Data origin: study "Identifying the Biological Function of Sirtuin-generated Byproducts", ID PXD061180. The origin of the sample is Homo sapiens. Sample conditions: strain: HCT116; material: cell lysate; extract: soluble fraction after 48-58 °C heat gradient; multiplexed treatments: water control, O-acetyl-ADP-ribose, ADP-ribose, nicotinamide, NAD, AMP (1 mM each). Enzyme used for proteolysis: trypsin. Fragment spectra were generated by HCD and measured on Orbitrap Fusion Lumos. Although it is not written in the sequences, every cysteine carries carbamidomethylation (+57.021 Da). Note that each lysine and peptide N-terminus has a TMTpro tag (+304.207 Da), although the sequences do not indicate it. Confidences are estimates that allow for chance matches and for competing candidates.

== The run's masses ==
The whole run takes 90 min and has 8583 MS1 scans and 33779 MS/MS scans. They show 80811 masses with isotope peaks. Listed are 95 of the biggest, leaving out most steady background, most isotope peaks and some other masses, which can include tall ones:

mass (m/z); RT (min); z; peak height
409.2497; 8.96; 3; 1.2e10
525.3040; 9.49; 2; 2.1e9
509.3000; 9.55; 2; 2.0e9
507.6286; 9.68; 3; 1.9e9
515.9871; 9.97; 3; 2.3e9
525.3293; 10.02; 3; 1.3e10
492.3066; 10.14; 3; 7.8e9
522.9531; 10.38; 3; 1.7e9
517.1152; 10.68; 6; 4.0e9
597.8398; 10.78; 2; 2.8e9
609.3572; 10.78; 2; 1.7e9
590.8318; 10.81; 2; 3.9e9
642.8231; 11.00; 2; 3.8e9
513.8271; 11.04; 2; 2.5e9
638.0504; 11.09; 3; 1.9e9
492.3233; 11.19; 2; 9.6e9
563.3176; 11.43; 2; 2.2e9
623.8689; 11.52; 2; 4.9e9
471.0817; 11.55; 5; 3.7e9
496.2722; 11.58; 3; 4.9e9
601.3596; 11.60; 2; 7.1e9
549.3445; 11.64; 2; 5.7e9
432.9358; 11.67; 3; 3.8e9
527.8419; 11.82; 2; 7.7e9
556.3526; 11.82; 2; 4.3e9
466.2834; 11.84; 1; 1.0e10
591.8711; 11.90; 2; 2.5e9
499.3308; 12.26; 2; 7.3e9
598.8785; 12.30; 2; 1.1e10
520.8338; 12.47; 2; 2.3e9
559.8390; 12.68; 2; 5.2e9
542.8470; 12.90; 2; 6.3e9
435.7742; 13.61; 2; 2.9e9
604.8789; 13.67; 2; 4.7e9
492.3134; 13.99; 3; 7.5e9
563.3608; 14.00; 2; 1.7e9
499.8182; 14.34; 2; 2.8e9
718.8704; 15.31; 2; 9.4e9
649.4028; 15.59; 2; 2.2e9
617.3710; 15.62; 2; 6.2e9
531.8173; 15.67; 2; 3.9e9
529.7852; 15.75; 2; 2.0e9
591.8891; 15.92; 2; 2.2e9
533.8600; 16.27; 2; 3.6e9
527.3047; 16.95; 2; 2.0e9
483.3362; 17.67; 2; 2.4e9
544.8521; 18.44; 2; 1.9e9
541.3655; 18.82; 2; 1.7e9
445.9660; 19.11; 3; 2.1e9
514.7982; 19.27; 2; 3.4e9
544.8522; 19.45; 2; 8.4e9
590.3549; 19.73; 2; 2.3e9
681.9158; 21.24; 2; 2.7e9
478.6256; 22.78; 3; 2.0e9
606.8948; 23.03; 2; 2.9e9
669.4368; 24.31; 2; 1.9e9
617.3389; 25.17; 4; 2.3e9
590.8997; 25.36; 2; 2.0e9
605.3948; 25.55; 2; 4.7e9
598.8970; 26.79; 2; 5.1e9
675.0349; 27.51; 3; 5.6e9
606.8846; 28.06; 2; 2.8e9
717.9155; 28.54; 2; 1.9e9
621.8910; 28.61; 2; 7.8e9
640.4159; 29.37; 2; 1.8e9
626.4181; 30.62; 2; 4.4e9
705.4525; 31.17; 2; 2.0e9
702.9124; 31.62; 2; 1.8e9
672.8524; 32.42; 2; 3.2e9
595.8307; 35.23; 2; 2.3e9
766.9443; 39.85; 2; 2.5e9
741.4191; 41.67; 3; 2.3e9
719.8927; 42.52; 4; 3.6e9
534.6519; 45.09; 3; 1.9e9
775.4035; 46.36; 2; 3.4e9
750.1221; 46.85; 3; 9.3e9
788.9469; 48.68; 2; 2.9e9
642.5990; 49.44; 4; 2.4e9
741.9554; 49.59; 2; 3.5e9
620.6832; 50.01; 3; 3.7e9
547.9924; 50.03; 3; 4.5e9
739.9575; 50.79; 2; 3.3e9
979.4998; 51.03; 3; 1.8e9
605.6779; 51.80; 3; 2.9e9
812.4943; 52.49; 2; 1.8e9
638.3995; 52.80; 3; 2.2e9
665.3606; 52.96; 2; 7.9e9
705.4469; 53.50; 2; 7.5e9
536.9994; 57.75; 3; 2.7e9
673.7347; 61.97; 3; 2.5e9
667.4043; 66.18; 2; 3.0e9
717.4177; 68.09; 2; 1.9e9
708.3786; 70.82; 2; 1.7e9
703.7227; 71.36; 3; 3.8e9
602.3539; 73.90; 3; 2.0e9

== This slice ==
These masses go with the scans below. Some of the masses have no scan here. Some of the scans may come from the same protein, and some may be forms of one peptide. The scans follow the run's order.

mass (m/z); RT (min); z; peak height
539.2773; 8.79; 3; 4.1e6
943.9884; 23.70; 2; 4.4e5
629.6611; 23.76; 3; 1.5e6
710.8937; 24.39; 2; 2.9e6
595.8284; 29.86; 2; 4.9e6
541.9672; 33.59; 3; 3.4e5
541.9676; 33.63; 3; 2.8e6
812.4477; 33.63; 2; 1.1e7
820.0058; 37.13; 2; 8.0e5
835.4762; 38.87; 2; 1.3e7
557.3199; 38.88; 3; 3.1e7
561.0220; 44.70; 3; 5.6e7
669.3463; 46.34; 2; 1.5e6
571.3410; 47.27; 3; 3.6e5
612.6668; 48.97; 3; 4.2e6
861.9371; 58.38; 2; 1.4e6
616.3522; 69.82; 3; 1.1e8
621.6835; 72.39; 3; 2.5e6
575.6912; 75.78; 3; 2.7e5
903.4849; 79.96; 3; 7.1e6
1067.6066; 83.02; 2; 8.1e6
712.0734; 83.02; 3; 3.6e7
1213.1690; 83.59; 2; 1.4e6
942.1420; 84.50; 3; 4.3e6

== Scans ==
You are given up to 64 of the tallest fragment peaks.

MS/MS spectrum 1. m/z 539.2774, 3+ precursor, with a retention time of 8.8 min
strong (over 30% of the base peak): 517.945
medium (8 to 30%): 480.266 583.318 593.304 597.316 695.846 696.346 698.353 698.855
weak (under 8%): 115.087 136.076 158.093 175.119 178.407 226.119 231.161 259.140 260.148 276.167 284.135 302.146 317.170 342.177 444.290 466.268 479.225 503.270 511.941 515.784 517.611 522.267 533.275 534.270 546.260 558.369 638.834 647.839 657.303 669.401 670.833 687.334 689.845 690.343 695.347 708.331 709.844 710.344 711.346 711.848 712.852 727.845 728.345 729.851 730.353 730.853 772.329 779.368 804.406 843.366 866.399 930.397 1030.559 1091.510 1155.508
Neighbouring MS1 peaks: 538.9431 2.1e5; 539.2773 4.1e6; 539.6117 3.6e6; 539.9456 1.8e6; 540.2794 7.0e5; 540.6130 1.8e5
Match: RPQSADAYM[Oxidation]TR
Reliability: 99%
Protein: WD repeat-containing protein 47 (WDR47, O94967)
Ions assigned:
| m/z | ion |
|---|---|
| 517.95 | precursor-CH4SO+++ |
| 480.27 | b6++ |
| 593.30 | y5-CH4SO |
| 597.32 | b8++ |
| 1091.51 | y10-CH4SO |
| 515.78 | b7++ |
| 175.12 | y1 |
| 259.14 | y2-NH3 |
| 657.30 | y5 |
| 708.33 | y6-CH4SO |
| 866.40 | y8-CH4SO |
| 136.08 | Y immonium |
| 670.83 | b9++ |
| 779.37 | y7-CH4SO |
| 533.28 | precursor-H2O+++ |
| 772.33 | y6 |
| 158.09 | y1-NH3 |
| 276.17 | y2 |
| 522.27 | y4-CH4SO |
| 231.16 | b1++ |
| 1155.51 | y10 |
| 558.37 | b2 |
| 930.40 | y8 |
| 843.37 | y7 |
| 669.40 | b3-NH3 |
| 1030.56 | b7 |

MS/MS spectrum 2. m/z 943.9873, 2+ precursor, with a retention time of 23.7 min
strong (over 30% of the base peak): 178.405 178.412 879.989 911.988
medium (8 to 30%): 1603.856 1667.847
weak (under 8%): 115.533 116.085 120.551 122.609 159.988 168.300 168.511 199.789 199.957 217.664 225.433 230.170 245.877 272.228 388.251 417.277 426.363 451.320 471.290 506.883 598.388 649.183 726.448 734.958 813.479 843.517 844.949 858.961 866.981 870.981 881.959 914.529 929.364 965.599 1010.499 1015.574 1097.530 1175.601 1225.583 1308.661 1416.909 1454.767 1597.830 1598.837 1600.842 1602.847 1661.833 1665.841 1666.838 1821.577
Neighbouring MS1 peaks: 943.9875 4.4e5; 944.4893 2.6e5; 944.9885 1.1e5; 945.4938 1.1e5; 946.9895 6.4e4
Match: M[Oxidation]M[Oxidation]LCTTSQFK
Reliability: 90%
Protein: CWF19-like protein 1 (CWF19L1, Q69YN2)
Ions assigned:
| m/z | ion |
|---|---|
| 911.99 | precursor-CH4SO++ |
| 451.32 | y1 |
| 1175.60 | y7 |
| 598.39 | y2 |
| 1015.57 | y6 |
| 813.48 | y4 |
| 726.45 | y3 |
| 914.53 | y5 |
| 1225.58 | b8-CH4SO |
| 1097.53 | b7-CH4SO |
| 1010.50 | b6-CH4SO |

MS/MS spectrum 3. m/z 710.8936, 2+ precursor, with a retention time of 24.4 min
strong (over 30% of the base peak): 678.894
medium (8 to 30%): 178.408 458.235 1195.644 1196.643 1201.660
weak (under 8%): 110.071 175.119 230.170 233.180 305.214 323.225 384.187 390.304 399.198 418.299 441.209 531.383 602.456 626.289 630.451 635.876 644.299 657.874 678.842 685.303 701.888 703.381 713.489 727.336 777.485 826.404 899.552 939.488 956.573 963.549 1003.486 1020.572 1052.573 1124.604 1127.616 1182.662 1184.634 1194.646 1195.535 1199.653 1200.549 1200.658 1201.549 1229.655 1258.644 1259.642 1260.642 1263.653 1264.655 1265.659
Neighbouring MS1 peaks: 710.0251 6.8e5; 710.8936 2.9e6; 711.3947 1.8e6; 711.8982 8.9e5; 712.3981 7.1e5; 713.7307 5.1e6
Match: ILVM[Oxidation]GEGPER
Reliability: 99%
Protein: Cyclin-dependent kinase 8 (CDK8, P49336) (or a close relative)
Ions assigned:
| m/z | ion |
|---|---|
| 678.89 | precursor-CH4SO++ |
| 458.24 | y4 |
| 418.30 | b1 |
| 939.49 | y9-CH4SO |
| 602.46 | a3 |
| 175.12 | y1 |
| 630.45 | b3 |
| 531.38 | b2 |
| 899.55 | b6-CH4SO |
| 390.30 | a1 |
| 441.21 | y4-NH3 |
| 1003.49 | y9 |
| 305.21 | cleaved tag |
| 644.30 | y6 |
| 727.34 | y7-CH4SO |
| 826.40 | y8-CH4SO |
| 963.55 | b6 |
| 956.57 | b7-CH4SO |
| 713.49 | b4-CH4SO |
| 384.19 | y3-NH3 |
| 626.29 | y6-H2O |
| 1182.66 | b9-CH4SO |
| 777.49 | b4 |
| 1020.57 | b7 |
| 701.89 | precursor-H2O++ |

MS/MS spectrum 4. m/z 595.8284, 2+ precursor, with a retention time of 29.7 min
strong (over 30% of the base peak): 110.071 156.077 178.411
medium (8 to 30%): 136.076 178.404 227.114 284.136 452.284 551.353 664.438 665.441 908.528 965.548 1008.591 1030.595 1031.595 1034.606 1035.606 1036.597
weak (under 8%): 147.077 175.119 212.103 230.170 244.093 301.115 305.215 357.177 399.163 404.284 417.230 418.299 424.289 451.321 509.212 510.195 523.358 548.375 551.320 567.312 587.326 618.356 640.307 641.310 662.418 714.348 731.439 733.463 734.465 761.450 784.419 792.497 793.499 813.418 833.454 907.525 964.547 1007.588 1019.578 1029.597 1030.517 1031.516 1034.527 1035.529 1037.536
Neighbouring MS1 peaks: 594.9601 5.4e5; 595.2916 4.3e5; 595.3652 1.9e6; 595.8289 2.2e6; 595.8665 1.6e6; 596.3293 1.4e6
Match: FVLQDGAH
Reliability: 99%
Protein: Elongation factor G, mitochondrial (GFM1, Q96RP9)
Ions assigned:
| m/z | ion |
|---|---|
| 156.08 | y1 |
| 110.07 | H immonium |
| 551.35 | b2 |
| 452.28 | b1 |
| 664.44 | b3 |
| 284.14 | y3 |
| 227.11 | y2 |
| 305.22 | cleaved tag |
| 907.53 | b5 |
| 399.16 | y4 |
| 244.09 | int. QD |
| 510.20 | y5-NH3 |
| 424.29 | a1 |
| 640.31 | y6 |
| 792.50 | b4 |
| 523.36 | a2 |
| 509.21 | y5-H2O |
| 357.18 | int. LQD |
| 964.55 | b6 |
| 301.12 | int. QDG |

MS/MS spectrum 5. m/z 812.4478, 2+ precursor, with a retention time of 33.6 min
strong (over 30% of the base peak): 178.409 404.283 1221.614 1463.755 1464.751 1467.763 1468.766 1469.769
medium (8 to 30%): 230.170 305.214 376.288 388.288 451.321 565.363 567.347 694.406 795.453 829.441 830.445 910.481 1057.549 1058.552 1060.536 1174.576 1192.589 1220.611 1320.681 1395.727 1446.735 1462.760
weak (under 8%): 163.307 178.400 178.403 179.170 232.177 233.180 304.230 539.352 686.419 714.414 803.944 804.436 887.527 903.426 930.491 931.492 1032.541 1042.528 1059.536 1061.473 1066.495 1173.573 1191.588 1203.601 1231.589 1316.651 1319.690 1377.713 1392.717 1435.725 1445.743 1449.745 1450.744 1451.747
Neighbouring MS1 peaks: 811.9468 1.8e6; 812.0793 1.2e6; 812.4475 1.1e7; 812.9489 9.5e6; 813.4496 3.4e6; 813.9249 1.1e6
Match: VYFDTENK
Reliability: 99%
Protein: Elongation factor G, mitochondrial (GFM1, Q96RP9)
Ions assigned:
| m/z | ion |
|---|---|
| 404.28 | b1 |
| 795.45 | y4 |
| 305.21 | cleaved tag |
| 376.29 | a1 |
| 829.44 | b4 |
| 565.36 | y2 |
| 567.35 | b2 |
| 451.32 | y1 |
| 910.48 | y5 |
| 1220.61 | y7 |
| 1057.55 | y6 |
| 694.41 | y3 |
| 1059.54 | b6 |
| 714.41 | b3 |
| 1173.57 | b7 |
| 930.49 | b5 |
| 539.35 | a2 |
| 686.42 | a3 |

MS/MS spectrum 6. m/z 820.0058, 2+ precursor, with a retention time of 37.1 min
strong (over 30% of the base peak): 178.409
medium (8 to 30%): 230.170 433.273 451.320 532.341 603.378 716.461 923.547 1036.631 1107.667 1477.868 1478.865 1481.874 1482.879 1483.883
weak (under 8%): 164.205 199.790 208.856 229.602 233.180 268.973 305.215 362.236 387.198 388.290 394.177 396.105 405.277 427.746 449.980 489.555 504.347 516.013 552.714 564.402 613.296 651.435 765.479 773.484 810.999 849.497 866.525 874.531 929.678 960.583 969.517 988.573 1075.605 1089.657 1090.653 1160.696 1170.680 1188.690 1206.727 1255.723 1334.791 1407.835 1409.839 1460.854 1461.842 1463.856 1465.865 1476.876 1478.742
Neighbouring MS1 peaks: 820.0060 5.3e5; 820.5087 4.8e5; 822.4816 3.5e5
Match: GAVALGTNSLK
Reliability: 99%
Protein: Nck-associated protein 5-like (NCKAP5L, Q9HCH0)
Ions assigned:
| m/z | ion |
|---|---|
| 451.32 | y1 |
| 923.55 | y6 |
| 603.38 | b4 |
| 532.34 | b3 |
| 716.46 | b5 |
| 1107.67 | y8 |
| 433.27 | b2 |
| 1036.63 | y7 |
| 1188.69 | b10 |
| 811.00 | precursor-H2O++ |
| 651.44 | y3 |
| 1206.73 | y9 |
| 1075.61 | b9 |
| 362.24 | b1 |
| 866.53 | y5 |
| 773.48 | b6 |
| 765.48 | y4 |
| 988.57 | b8 |
| 305.22 | cleaved tag |
| 405.28 | a2 |
| 504.35 | a3 |
| 1170.68 | b10-H2O |
| 1160.70 | a10 |
| 564.40 | y2 |
| 849.50 | y5-NH3 |
| 874.53 | b7 |
| 960.58 | a8 |
| 1089.66 | y8-H2O |

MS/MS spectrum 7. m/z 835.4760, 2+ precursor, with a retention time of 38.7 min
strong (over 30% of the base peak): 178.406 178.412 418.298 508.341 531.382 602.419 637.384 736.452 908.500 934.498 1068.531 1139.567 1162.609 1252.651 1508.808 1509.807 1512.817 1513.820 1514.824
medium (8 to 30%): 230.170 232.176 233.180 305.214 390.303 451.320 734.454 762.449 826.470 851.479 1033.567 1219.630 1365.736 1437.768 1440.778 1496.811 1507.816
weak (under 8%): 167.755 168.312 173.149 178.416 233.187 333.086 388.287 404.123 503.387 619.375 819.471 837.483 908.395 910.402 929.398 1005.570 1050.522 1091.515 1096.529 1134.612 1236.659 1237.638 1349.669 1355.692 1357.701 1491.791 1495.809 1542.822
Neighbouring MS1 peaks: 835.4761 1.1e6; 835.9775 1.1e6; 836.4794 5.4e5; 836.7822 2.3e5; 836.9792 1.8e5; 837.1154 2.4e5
Match: LLACGDVEGK
Reliability: 99%
Protein: CWF19-like protein 1 (CWF19L1, Q69YN2)
Ions assigned:
| m/z | ion |
|---|---|
| 418.30 | b1 |
| 934.50 | b6 |
| 531.38 | b2 |
| 508.34 | y2 |
| 1139.57 | y8 |
| 1252.65 | y9 |
| 1068.53 | y7 |
| 736.45 | y4 |
| 602.42 | b3 |
| 1162.61 | b8 |
| 637.38 | y3 |
| 908.50 | y6 |
| 305.21 | cleaved tag |
| 390.30 | a1 |
| 1033.57 | b7 |
| 762.45 | b4 |
| 451.32 | y1 |
| 851.48 | y5 |
| 1219.63 | b9 |
| 826.47 | precursor-H2O++ |
| 734.45 | a4 |
| 503.39 | a2 |
| 819.47 | b5 |
| 619.38 | y3-H2O |
| 1134.61 | a8 |
| 1005.57 | a7 |
| 404.12 | int. ACGD |
| 1050.52 | y7-H2O |
| 333.09 | int. CGD |

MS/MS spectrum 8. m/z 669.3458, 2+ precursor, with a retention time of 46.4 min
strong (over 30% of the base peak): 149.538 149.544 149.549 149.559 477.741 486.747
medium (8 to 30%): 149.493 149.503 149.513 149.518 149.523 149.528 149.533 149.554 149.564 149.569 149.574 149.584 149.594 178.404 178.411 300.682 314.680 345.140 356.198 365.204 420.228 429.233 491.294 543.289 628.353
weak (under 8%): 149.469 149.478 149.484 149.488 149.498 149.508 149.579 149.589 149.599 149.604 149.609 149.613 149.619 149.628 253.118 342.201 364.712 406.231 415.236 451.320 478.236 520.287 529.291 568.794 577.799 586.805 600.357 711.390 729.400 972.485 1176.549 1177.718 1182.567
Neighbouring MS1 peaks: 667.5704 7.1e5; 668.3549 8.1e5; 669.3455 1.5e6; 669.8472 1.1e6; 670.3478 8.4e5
Match: WHTQDLSF
Reliability: 99%
Protein: WD repeat-containing protein 47 (WDR47, O94967)
Ions assigned:
| m/z | ion |
|---|---|
| 486.75 | b5++ |
| 477.74 | b5-H2O++ |
| 628.35 | b2 |
| 491.29 | b1 |
| 429.23 | b4++ |
| 420.23 | b4-H2O++ |
| 345.14 | int. TQD |
| 543.29 | b6++ |
| 577.80 | b7-H2O++ |
| 478.24 | b5-NH3++ |
| 600.36 | a2 |
| 729.40 | b3 |
| 972.49 | b5 |
| 253.12 | y2 |
| 586.81 | b7++ |
| 711.39 | b3-H2O |

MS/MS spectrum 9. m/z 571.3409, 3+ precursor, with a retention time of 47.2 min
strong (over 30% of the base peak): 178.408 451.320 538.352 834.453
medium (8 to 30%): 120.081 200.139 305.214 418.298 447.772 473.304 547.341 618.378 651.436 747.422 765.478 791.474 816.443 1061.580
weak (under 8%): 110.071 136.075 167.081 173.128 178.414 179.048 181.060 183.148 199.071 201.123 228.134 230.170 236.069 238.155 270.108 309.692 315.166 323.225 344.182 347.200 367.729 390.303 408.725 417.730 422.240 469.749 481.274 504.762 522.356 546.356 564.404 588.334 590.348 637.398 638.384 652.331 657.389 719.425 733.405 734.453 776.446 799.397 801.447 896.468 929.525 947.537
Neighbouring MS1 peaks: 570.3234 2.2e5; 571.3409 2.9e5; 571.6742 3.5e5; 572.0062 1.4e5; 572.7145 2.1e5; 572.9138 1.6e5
Match: LEAESLNISK
Reliability: 99%
Protein: Nck-associated protein 5-like (NCKAP5L, Q9HCH0)
Ions assigned:
| m/z | ion |
|---|---|
| 538.35 | y2 |
| 451.32 | y1 |
| 834.45 | b5 |
| 816.44 | b5-H2O |
| 618.38 | b3 |
| 747.42 | b4 |
| 547.34 | b2 |
| 418.30 | b1 |
| 1061.58 | b7 |
| 651.44 | y3 |
| 765.48 | y4 |
| 200.14 | int. LN-CO |
| 305.21 | cleaved tag |
| 173.13 | int. SL-CO |
| 947.54 | b6 |
| 929.53 | b6-H2O |
| 228.13 | int. LN |
| 201.12 | int. SL |
| 390.30 | a1 |
| 719.43 | a4 |
| 315.17 | int. SLN |

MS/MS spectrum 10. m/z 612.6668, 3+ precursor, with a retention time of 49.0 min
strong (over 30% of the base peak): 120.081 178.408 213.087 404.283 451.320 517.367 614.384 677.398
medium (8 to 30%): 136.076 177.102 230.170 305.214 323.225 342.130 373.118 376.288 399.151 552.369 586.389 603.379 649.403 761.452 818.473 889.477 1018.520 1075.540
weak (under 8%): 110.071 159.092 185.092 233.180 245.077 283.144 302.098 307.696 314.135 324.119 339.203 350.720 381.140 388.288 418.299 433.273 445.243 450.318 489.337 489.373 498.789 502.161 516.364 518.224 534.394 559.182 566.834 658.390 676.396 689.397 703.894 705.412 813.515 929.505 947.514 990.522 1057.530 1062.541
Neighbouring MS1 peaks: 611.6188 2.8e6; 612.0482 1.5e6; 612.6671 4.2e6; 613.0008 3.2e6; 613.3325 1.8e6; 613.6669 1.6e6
Match: VICPDEGFYK
Reliability: 99%
Protein: NEDD8-conjugating enzyme Ubc12 (UBE2M, P61081)
Ions assigned:
| m/z | ion |
|---|---|
| 677.40 | b3 |
| 614.38 | y2 |
| 451.32 | y1 |
| 517.37 | b2 |
| 120.08 | F immonium |
| 404.28 | b1 |
| 213.09 | int. PD |
| 1075.54 | b7 |
| 818.47 | y4 |
| 136.08 | Y immonium |
| 342.13 | int. PDE |
| 889.48 | b5 |
| 649.40 | a3 |
| 399.15 | int. PDEG |
| 761.45 | y3 |
| 376.29 | a1 |
| 305.21 | cleaved tag |
| 1018.52 | b6 |
| 373.12 | int. CPD |
| 185.09 | int. PD-CO |
| 307.70 | y2++ |
| 947.51 | y5 |
| 302.10 | int. DEG |
| 1057.53 | b7-H2O |
| 502.16 | int. CPDE |
| 929.51 | y5-H2O |
| 489.37 | a2 |
| 324.12 | int. PDE-H2O |
| 1062.54 | y6 |
| 245.08 | int. DE |
| 990.52 | a6 |

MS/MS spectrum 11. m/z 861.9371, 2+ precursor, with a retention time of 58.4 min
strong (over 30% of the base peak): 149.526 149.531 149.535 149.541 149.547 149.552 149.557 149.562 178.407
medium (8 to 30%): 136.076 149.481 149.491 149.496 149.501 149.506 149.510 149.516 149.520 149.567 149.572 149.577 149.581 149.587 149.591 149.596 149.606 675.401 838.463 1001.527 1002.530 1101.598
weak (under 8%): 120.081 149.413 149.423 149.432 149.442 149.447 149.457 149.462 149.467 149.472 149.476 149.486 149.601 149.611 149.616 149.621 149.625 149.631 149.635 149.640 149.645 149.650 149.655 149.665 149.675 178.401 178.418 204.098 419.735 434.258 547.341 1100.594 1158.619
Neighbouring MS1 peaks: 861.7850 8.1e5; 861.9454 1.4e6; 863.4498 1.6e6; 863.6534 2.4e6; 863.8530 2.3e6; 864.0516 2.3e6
Match: ELQYYVGQSFAN
Reliability: 85%
Lower-ranked matches: none of these (15%)
Protein: NPC intracellular cholesterol transporter 1 (NPC1, O15118)
Ions assigned:
| m/z | ion |
|---|---|
| 838.46 | b4 |
| 675.40 | b3 |
| 136.08 | Y immonium |
| 1002.53 | b5 M+1 |
| 1001.53 | b5 |
| 1100.59 | b6 |
| 204.10 | y2 |
| 120.08 | F immonium |
| 434.26 | b1 |
| 547.34 | b2 |

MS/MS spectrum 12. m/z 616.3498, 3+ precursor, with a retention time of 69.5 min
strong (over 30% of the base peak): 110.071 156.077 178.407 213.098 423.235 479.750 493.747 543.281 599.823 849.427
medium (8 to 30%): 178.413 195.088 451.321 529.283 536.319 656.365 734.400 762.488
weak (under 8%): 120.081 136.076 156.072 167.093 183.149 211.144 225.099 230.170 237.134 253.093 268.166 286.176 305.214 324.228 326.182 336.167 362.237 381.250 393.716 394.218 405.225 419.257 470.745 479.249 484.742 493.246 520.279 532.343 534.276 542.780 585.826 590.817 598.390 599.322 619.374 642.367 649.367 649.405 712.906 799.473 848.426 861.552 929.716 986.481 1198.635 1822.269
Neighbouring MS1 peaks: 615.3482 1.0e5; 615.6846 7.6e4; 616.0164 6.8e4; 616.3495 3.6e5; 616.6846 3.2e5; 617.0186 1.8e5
Match: GGLSDDHVLILPIGH
Reliability: 99%
Protein: CWF19-like protein 1 (CWF19L1, Q69YN2)
Ions assigned:
| m/z | ion |
|---|---|
| 493.75 | b7++ |
| 849.43 | b6 |
| 110.07 | H immonium |
| 543.28 | b8++ |
| 599.82 | b9++ |
| 213.10 | y2 |
| 156.08 | y1 |
| 423.24 | y4 |
| 656.37 | b10++ |
| 734.40 | b5 |
| 536.32 | y5 |
| 195.09 | y2-H2O |
| 762.49 | y7 |
| 183.15 | int. LP-CO |
| 532.34 | b3 |
| 484.74 | b7-H2O++ |
| 268.17 | int. PIG |
| 712.91 | b11++ |
| 590.82 | b9-H2O++ |
| 326.18 | y3 |
| 986.48 | b7 |
| 305.21 | cleaved tag |
| 534.28 | b8-H2O++ |
| 381.25 | int. LPIG |
| 324.23 | int. ILP |
| 405.23 | y4-H2O |
| 237.13 | int. HV |
| 419.26 | b2 |
| 211.14 | int. LP |
| 253.09 | int. DH |
| 225.10 | int. DH-CO |
| 861.55 | y8 |
| 649.41 | y6 |
| 1198.64 | b9 |
| 362.24 | b1 |
| 619.37 | b4 |

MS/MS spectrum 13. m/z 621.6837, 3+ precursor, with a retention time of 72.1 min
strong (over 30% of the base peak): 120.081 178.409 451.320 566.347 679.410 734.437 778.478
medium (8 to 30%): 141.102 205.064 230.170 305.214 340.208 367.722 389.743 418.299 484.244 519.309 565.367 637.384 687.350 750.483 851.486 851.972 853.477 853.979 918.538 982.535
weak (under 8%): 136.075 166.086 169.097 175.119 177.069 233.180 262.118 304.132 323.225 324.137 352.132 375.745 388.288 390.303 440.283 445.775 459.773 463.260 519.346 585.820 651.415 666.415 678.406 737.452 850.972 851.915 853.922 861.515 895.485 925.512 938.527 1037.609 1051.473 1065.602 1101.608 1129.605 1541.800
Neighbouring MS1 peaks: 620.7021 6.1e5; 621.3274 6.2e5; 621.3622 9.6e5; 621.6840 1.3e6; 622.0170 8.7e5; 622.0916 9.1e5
Match: IFNVM[Oxidation]GFPADK
Reliability: 99%
Protein: Cyclin-dependent kinase 8 (CDK8, P49336)
Ions assigned:
| m/z | ion |
|---|---|
| 734.44 | y4 |
| 679.41 | b3 |
| 778.48 | b4 |
| 120.08 | F immonium |
| 451.32 | y1 |
| 566.35 | y2 |
| 418.30 | b1 |
| 637.38 | y3 |
| 367.72 | y4++ |
| 982.54 | b6 |
| 565.37 | b2 |
| 205.06 | int. M[Oxidation]G |
| 305.21 | cleaved tag |
| 750.48 | a4 |
| 918.54 | b6-CH4SO |
| 141.10 | int. PA-CO |
| 390.30 | a1 |
| 169.10 | int. PA |
| 925.51 | b5 |
| 177.07 | int. M[Oxidation]G-CO |
| 651.42 | a3 |
| 1065.60 | b7-CH4SO |
| 262.12 | int. FN |
| 938.53 | y6 |
| 304.13 | int. VM[Oxidation]G |
| 1101.61 | a7 |
| 1129.61 | b7 |
| 861.52 | b5-CH4SO |
| 352.13 | int. M[Oxidation]GF |

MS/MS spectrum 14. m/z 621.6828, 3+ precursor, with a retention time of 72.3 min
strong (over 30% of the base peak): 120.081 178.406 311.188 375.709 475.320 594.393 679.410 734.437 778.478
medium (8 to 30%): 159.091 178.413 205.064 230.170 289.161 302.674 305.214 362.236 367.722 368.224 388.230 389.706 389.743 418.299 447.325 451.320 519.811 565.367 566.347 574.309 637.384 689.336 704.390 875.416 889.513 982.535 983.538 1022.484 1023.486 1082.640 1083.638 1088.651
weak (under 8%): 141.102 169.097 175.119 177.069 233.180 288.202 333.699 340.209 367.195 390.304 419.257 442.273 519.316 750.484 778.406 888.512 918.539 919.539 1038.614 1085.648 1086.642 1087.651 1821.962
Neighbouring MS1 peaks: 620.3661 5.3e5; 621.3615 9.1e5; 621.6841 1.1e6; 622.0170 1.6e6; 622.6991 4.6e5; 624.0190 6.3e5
Same precursor as scan 13 and at about the same time. Recurring here: that scan's b3, b4, b6, y1, y2, y3, y4 and y4++.
Match: IFNVM[Oxidation]GFPADK
Reliability: 99%
Protein: Cyclin-dependent kinase 8 (CDK8, P49336)
Ions assigned:
| m/z | ion |
|---|---|
| 734.44 | y4 |
| 679.41 | b3 |
| 120.08 | F immonium |
| 778.48 | b4 |
| 451.32 | y1 |
| 418.30 | b1 |
| 637.38 | y3 |
| 566.35 | y2 |
| 367.72 | y4++ |
| 565.37 | b2 |
| 305.21 | cleaved tag |
| 982.54 | b6 |
| 919.54 | b6-CH4SO M+1 |
| 750.48 | a4 |
| 390.30 | a1 |
| 918.54 | b6-CH4SO |

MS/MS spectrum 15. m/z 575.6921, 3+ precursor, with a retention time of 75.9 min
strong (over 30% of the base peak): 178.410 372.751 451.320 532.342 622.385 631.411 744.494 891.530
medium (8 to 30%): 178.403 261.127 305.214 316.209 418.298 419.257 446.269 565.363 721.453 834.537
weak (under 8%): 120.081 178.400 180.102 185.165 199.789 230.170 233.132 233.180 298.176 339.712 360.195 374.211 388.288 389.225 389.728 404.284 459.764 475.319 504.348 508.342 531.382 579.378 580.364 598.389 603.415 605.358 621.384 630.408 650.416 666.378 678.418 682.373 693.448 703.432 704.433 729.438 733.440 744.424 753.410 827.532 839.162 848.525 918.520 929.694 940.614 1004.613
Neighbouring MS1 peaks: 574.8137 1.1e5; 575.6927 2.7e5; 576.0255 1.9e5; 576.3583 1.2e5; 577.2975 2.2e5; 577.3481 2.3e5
Match: NIVIM[Oxidation]LVGNK
Reliability: 99%
Protein: Ras-related protein Rab-11A (RAB11A, P62491) (or a close relative)
Ions assigned:
| m/z | ion |
|---|---|
| 631.41 | b3 |
| 622.39 | y3 |
| 744.49 | b4 |
| 532.34 | b2 |
| 891.53 | b5 |
| 451.32 | y1 |
| 721.45 | y4 |
| 565.36 | y2 |
| 261.13 | int. IM[Oxidation] |
| 419.26 | b1 |
| 305.21 | cleaved tag |
| 834.54 | y5 |
| 704.43 | y4-NH3 |
| 605.36 | y3-NH3 |
| 233.13 | int. IM[Oxidation]-CO |
| 827.53 | b5-CH4SO |
| 1004.61 | b6 |
| 504.35 | a2 |
| 360.20 | int. VIM[Oxidation] |
| 603.42 | a3 |
| 374.21 | int. IM[Oxidation]L |
| 940.61 | b6-CH4SO |

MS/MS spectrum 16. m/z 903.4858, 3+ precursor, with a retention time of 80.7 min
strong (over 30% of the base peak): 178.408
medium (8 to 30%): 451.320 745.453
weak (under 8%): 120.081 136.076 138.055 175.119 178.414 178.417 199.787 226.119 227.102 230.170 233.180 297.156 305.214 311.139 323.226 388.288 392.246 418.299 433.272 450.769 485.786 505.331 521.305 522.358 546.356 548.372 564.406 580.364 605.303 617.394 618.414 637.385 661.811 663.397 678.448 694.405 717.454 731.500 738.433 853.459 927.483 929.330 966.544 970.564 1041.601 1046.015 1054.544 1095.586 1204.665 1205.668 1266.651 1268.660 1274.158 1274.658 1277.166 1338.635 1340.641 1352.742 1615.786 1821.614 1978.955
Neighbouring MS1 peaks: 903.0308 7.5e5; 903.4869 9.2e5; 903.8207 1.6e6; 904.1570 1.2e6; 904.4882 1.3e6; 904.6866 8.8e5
Match: QIAQPGAAYFYVELDTGEK
Reliability: 99%
Protein: CWF19-like protein 1 (CWF19L1, Q69YN2)
Ions assigned:
| m/z | ion |
|---|---|
| 745.45 | b4 |
| 451.32 | y1 |
| 853.46 | y5 |
| 120.08 | F immonium |
| 305.21 | cleaved tag |
| 297.16 | int. AQP |
| 637.39 | y3 |
| 226.12 | int. PGA |
| 136.08 | Y immonium |
| 738.43 | y4 |
| 1041.60 | b8 |
| 617.39 | b3 |
| 966.54 | y6 |
| 1095.59 | y7 |
| 433.27 | b1 |
| 970.56 | b7 |
| 546.36 | b2 |
| 1205.67 | b9 M+1 |
| 580.36 | y2 |
| 1204.67 | b9 |
| 717.45 | a4 |

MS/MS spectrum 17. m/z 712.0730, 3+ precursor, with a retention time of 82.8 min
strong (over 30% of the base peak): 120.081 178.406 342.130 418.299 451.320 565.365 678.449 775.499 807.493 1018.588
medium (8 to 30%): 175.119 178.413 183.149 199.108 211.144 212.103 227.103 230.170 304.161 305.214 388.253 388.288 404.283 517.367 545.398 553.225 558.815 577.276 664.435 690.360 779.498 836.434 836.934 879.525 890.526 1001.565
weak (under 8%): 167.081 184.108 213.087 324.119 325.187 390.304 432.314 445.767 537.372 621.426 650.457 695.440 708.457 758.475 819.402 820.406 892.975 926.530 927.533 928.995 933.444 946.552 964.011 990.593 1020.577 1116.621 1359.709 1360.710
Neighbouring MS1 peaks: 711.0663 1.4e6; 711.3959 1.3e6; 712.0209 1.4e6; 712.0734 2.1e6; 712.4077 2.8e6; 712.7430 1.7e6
Match: LFLEPNPEDPLNK
Reliability: 99%
Protein: NEDD8-conjugating enzyme Ubc12 (UBE2M, P61081)
Ions assigned:
| m/z | ion |
|---|---|
| 807.49 | b4 |
| 565.37 | b2 |
| 775.50 | y4 |
| 678.45 | b3 |
| 342.13 | int. PED |
| 451.32 | y1 |
| 418.30 | b1 |
| 1018.59 | b6 |
| 120.08 | F immonium |
| 212.10 | int. PN |
| 183.15 | int. PL-CO |
| 388.25 | y4++ |
| 890.53 | y5 |
| 305.21 | cleaved tag |
| 227.10 | int. EP |
| 779.50 | a4 |
| 1001.57 | b6-NH3 |
| 558.82 | y7++ |
| 199.11 | int. EP-CO |
| 211.14 | int. PL |
| 553.23 | int. PNPED |
| 1116.62 | y7 |
| 390.30 | a1 |
| 1360.71 | b9 M+1 |
| 184.11 | int. PN-CO |
| 213.09 | int. DP |
| 990.59 | a6 |
| 758.48 | y4-NH3 |
| 650.46 | a3 |
| 1359.71 | b9 |
| 325.19 | int. PLN |
| 537.37 | a2 |
| 324.12 | int. PED-H2O |
| 445.77 | y5++ |

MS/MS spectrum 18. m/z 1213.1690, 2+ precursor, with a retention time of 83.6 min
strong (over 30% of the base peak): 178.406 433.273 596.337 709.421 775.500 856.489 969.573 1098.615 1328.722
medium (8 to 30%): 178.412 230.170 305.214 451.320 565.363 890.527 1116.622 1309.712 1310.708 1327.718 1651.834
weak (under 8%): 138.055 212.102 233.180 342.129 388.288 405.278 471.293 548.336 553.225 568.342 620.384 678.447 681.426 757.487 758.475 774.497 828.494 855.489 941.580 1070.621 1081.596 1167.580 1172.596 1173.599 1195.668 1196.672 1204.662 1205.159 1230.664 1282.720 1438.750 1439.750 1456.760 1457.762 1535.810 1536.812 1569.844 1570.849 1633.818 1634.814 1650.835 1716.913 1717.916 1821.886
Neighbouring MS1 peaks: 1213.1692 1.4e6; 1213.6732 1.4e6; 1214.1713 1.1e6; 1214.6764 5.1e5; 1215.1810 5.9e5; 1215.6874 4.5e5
Against scan 17, this peptide measures about 291.13 Da heavier. Shared peaks include scan 17's y1, y4, y5 and y7. Moved by the same mass: scan 17's b1 to 709.42 (b3 here), b2 to 856.49 (b4 here), b3 to 969.57 (b5 here), b4 to 1098.62 (b6 here), b6 to 1309.71 (b8 here).
Match: QYLFLEPNPEDPLNK
Reliability: 99%
Protein: NEDD8-conjugating enzyme Ubc12 (UBE2M, P61081)
Ions assigned:
| m/z | ion |
|---|---|
| 775.50 | y4 |
| 1098.62 | b6 |
| 856.49 | b4 |
| 709.42 | b3 |
| 433.27 | b1 |
| 969.57 | b5 |
| 1328.72 | y9 M+1 |
| 596.34 | b2 |
| 1327.72 | y9 |
| 1116.62 | y7 |
| 451.32 | y1 |
| 565.36 | y2 |
| 1310.71 | b8 M+1 |
| 890.53 | y5 |
| 305.21 | cleaved tag |
| 1309.71 | b8 |
| 681.43 | a3 |
| 828.49 | a4 |
| 568.34 | a2 |
| 1070.62 | a6 |
| 1457.76 | y10 M+1 |
| 553.23 | int. PNPED |
| 405.28 | a1 |
| 1650.84 | b11 |
| 342.13 | int. PED |
| 1570.85 | y11 M+1 |
| 1205.16 | precursor-NH3++ M+1 |
| 1456.76 | y10 |
| 941.58 | a5 |
| 758.48 | y4-NH3 |
| 678.45 | y3 |
| 1081.60 | b6-NH3 |
| 212.10 | int. PN |
| 757.49 | y4-H2O |
| 1438.75 | y10-H2O |
| 1634.81 | b11-NH3 M+1 |
| 1569.84 | y11 |
| 1230.66 | y8 |
| 1536.81 | b10 M+1 |
| 548.34 | y2-NH3 |
| 1204.66 | precursor-NH3++ |
| 1633.82 | b11-NH3 |
| 1196.67 | b7 M+1 |
| 1716.91 | y12 |
| 1535.81 | b10 |
| 1195.67 | b7 |

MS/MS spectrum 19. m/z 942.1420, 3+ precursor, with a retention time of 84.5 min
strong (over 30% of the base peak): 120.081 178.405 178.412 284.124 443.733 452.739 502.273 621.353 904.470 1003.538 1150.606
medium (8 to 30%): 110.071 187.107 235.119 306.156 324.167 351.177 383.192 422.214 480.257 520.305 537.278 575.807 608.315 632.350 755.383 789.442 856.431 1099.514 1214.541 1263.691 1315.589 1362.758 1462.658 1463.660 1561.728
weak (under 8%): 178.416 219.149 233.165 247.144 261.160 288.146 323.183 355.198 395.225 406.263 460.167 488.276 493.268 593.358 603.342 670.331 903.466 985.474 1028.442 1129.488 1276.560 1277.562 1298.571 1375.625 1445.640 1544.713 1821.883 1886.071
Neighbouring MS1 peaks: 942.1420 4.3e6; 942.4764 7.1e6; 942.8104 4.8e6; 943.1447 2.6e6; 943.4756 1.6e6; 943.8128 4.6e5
Match: TNTPADVFIVFTDNETFAGGVHPA
Reliability: 99%
Protein: RNA-binding protein RO60 (RO60, P10155)
Ions assigned:
| m/z | ion |
|---|---|
| 904.47 | b6 |
| 621.35 | b3 |
| 1003.54 | b7 |
| 284.12 | int. PAD |
| 1150.61 | b8 |
| 120.08 | F immonium |
| 324.17 | y3 |
| 1463.66 | y14 M+1 |
| 187.11 | y2 |
| 1462.66 | y14 |
| 537.28 | y6 |
| 1263.69 | b9 |
| 1315.59 | y13 |
| 856.43 | y9 |
| 608.32 | y7 |
| 1214.54 | y12 |
| 306.16 | y3-H2O |
| 1099.51 | y11 |
| 1362.76 | b10 |
| 351.18 | int. GGVH |
| 1561.73 | y15 |
| 520.31 | b2 |
| 789.44 | b5 |
| 110.07 | H immonium |
| 755.38 | y8 |
| 480.26 | y5 |
| 383.19 | int. PADV |
| 235.12 | int. HP |
| 261.16 | int. FI |
| 233.17 | int. FI-CO |
| 985.47 | y10 |
| 603.34 | b3-H2O |
| 219.15 | int. VF-CO |
| 1445.64 | y14-NH3 |
| 1821.88 | y17 |
| 1298.57 | y13-NH3 |
| 247.14 | int. VF |
| 1544.71 | y15-NH3 |
| 406.26 | b1 |
| 460.17 | int. TDNE |
| 593.36 | a3 |

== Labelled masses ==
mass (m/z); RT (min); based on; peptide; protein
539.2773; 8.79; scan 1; RPQSADAYM[Oxidation]TR; WDR47
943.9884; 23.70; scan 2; M[Oxidation]M[Oxidation]LCTTSQFK; CWF19L1
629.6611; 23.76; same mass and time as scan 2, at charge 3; M[Oxidation]M[Oxidation]LCTTSQFK; CWF19L1
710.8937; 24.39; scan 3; ILVM[Oxidation]GEGPER; CDK8 (or a close relative)
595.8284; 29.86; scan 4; FVLQDGAH; GFM1
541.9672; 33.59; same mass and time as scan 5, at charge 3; VYFDTENK; GFM1
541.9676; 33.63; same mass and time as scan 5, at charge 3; VYFDTENK; GFM1
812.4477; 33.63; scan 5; VYFDTENK; GFM1
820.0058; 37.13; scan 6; GAVALGTNSLK; NCKAP5L
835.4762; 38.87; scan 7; LLACGDVEGK; CWF19L1
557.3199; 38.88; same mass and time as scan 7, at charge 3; LLACGDVEGK; CWF19L1
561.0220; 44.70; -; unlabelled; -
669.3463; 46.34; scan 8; WHTQDLSF; WDR47
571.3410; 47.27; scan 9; LEAESLNISK; NCKAP5L
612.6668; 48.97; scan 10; VICPDEGFYK; UBE2M
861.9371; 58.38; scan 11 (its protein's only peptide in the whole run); ELQYYVGQSFAN; NPC1 (rests on one peptide)
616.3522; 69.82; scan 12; GGLSDDHVLILPIGH; CWF19L1
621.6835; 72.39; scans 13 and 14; IFNVM[Oxidation]GFPADK; CDK8
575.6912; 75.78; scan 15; NIVIM[Oxidation]LVGNK; RAB11A (or a close relative)
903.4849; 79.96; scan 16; QIAQPGAAYFYVELDTGEK; CWF19L1
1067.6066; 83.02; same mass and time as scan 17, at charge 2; LFLEPNPEDPLNK; UBE2M
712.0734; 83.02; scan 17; LFLEPNPEDPLNK; UBE2M
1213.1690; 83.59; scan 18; QYLFLEPNPEDPLNK; UBE2M
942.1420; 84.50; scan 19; TNTPADVFIVFTDNETFAGGVHPA; RO60

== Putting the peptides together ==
- Scans 1 and 8: 2 peptides of WD repeat-containing protein 47 (WDR47, O94967). These scans cover residues 301-311 and 896-903 of its 919 residues.
- Scans 2, 7, 12 and 16: 4 peptides of CWF19-like protein 1 (CWF19L1, Q69YN2). These scans cover residues 8-17, 138-147, 356-370 and 458-476 of its 538 residues.
- Scans 3, 13 and 14: 2 peptides of Cyclin-dependent kinase 8 (CDK8, P49336). These scans cover residues 157-166 and 255-265 of its 464 residues. 1 of the peptides could also come from a close relative.
- Scans 4 and 5: 2 peptides of Elongation factor G, mitochondrial (GFM1, Q96RP9). These scans cover residues 482-489 and 609-616 of its 751 residues.
- Scans 6 and 9: 2 peptides of Nck-associated protein 5-like (NCKAP5L, Q9HCH0). These scans cover residues 727-737 and 961-970 of its 1334 residues.
- Scans 10, 17 and 18: 3 peptides of NEDD8-conjugating enzyme Ubc12 (UBE2M, P61081). These scans cover residues 63-72 and 133-147 of its 183 residues.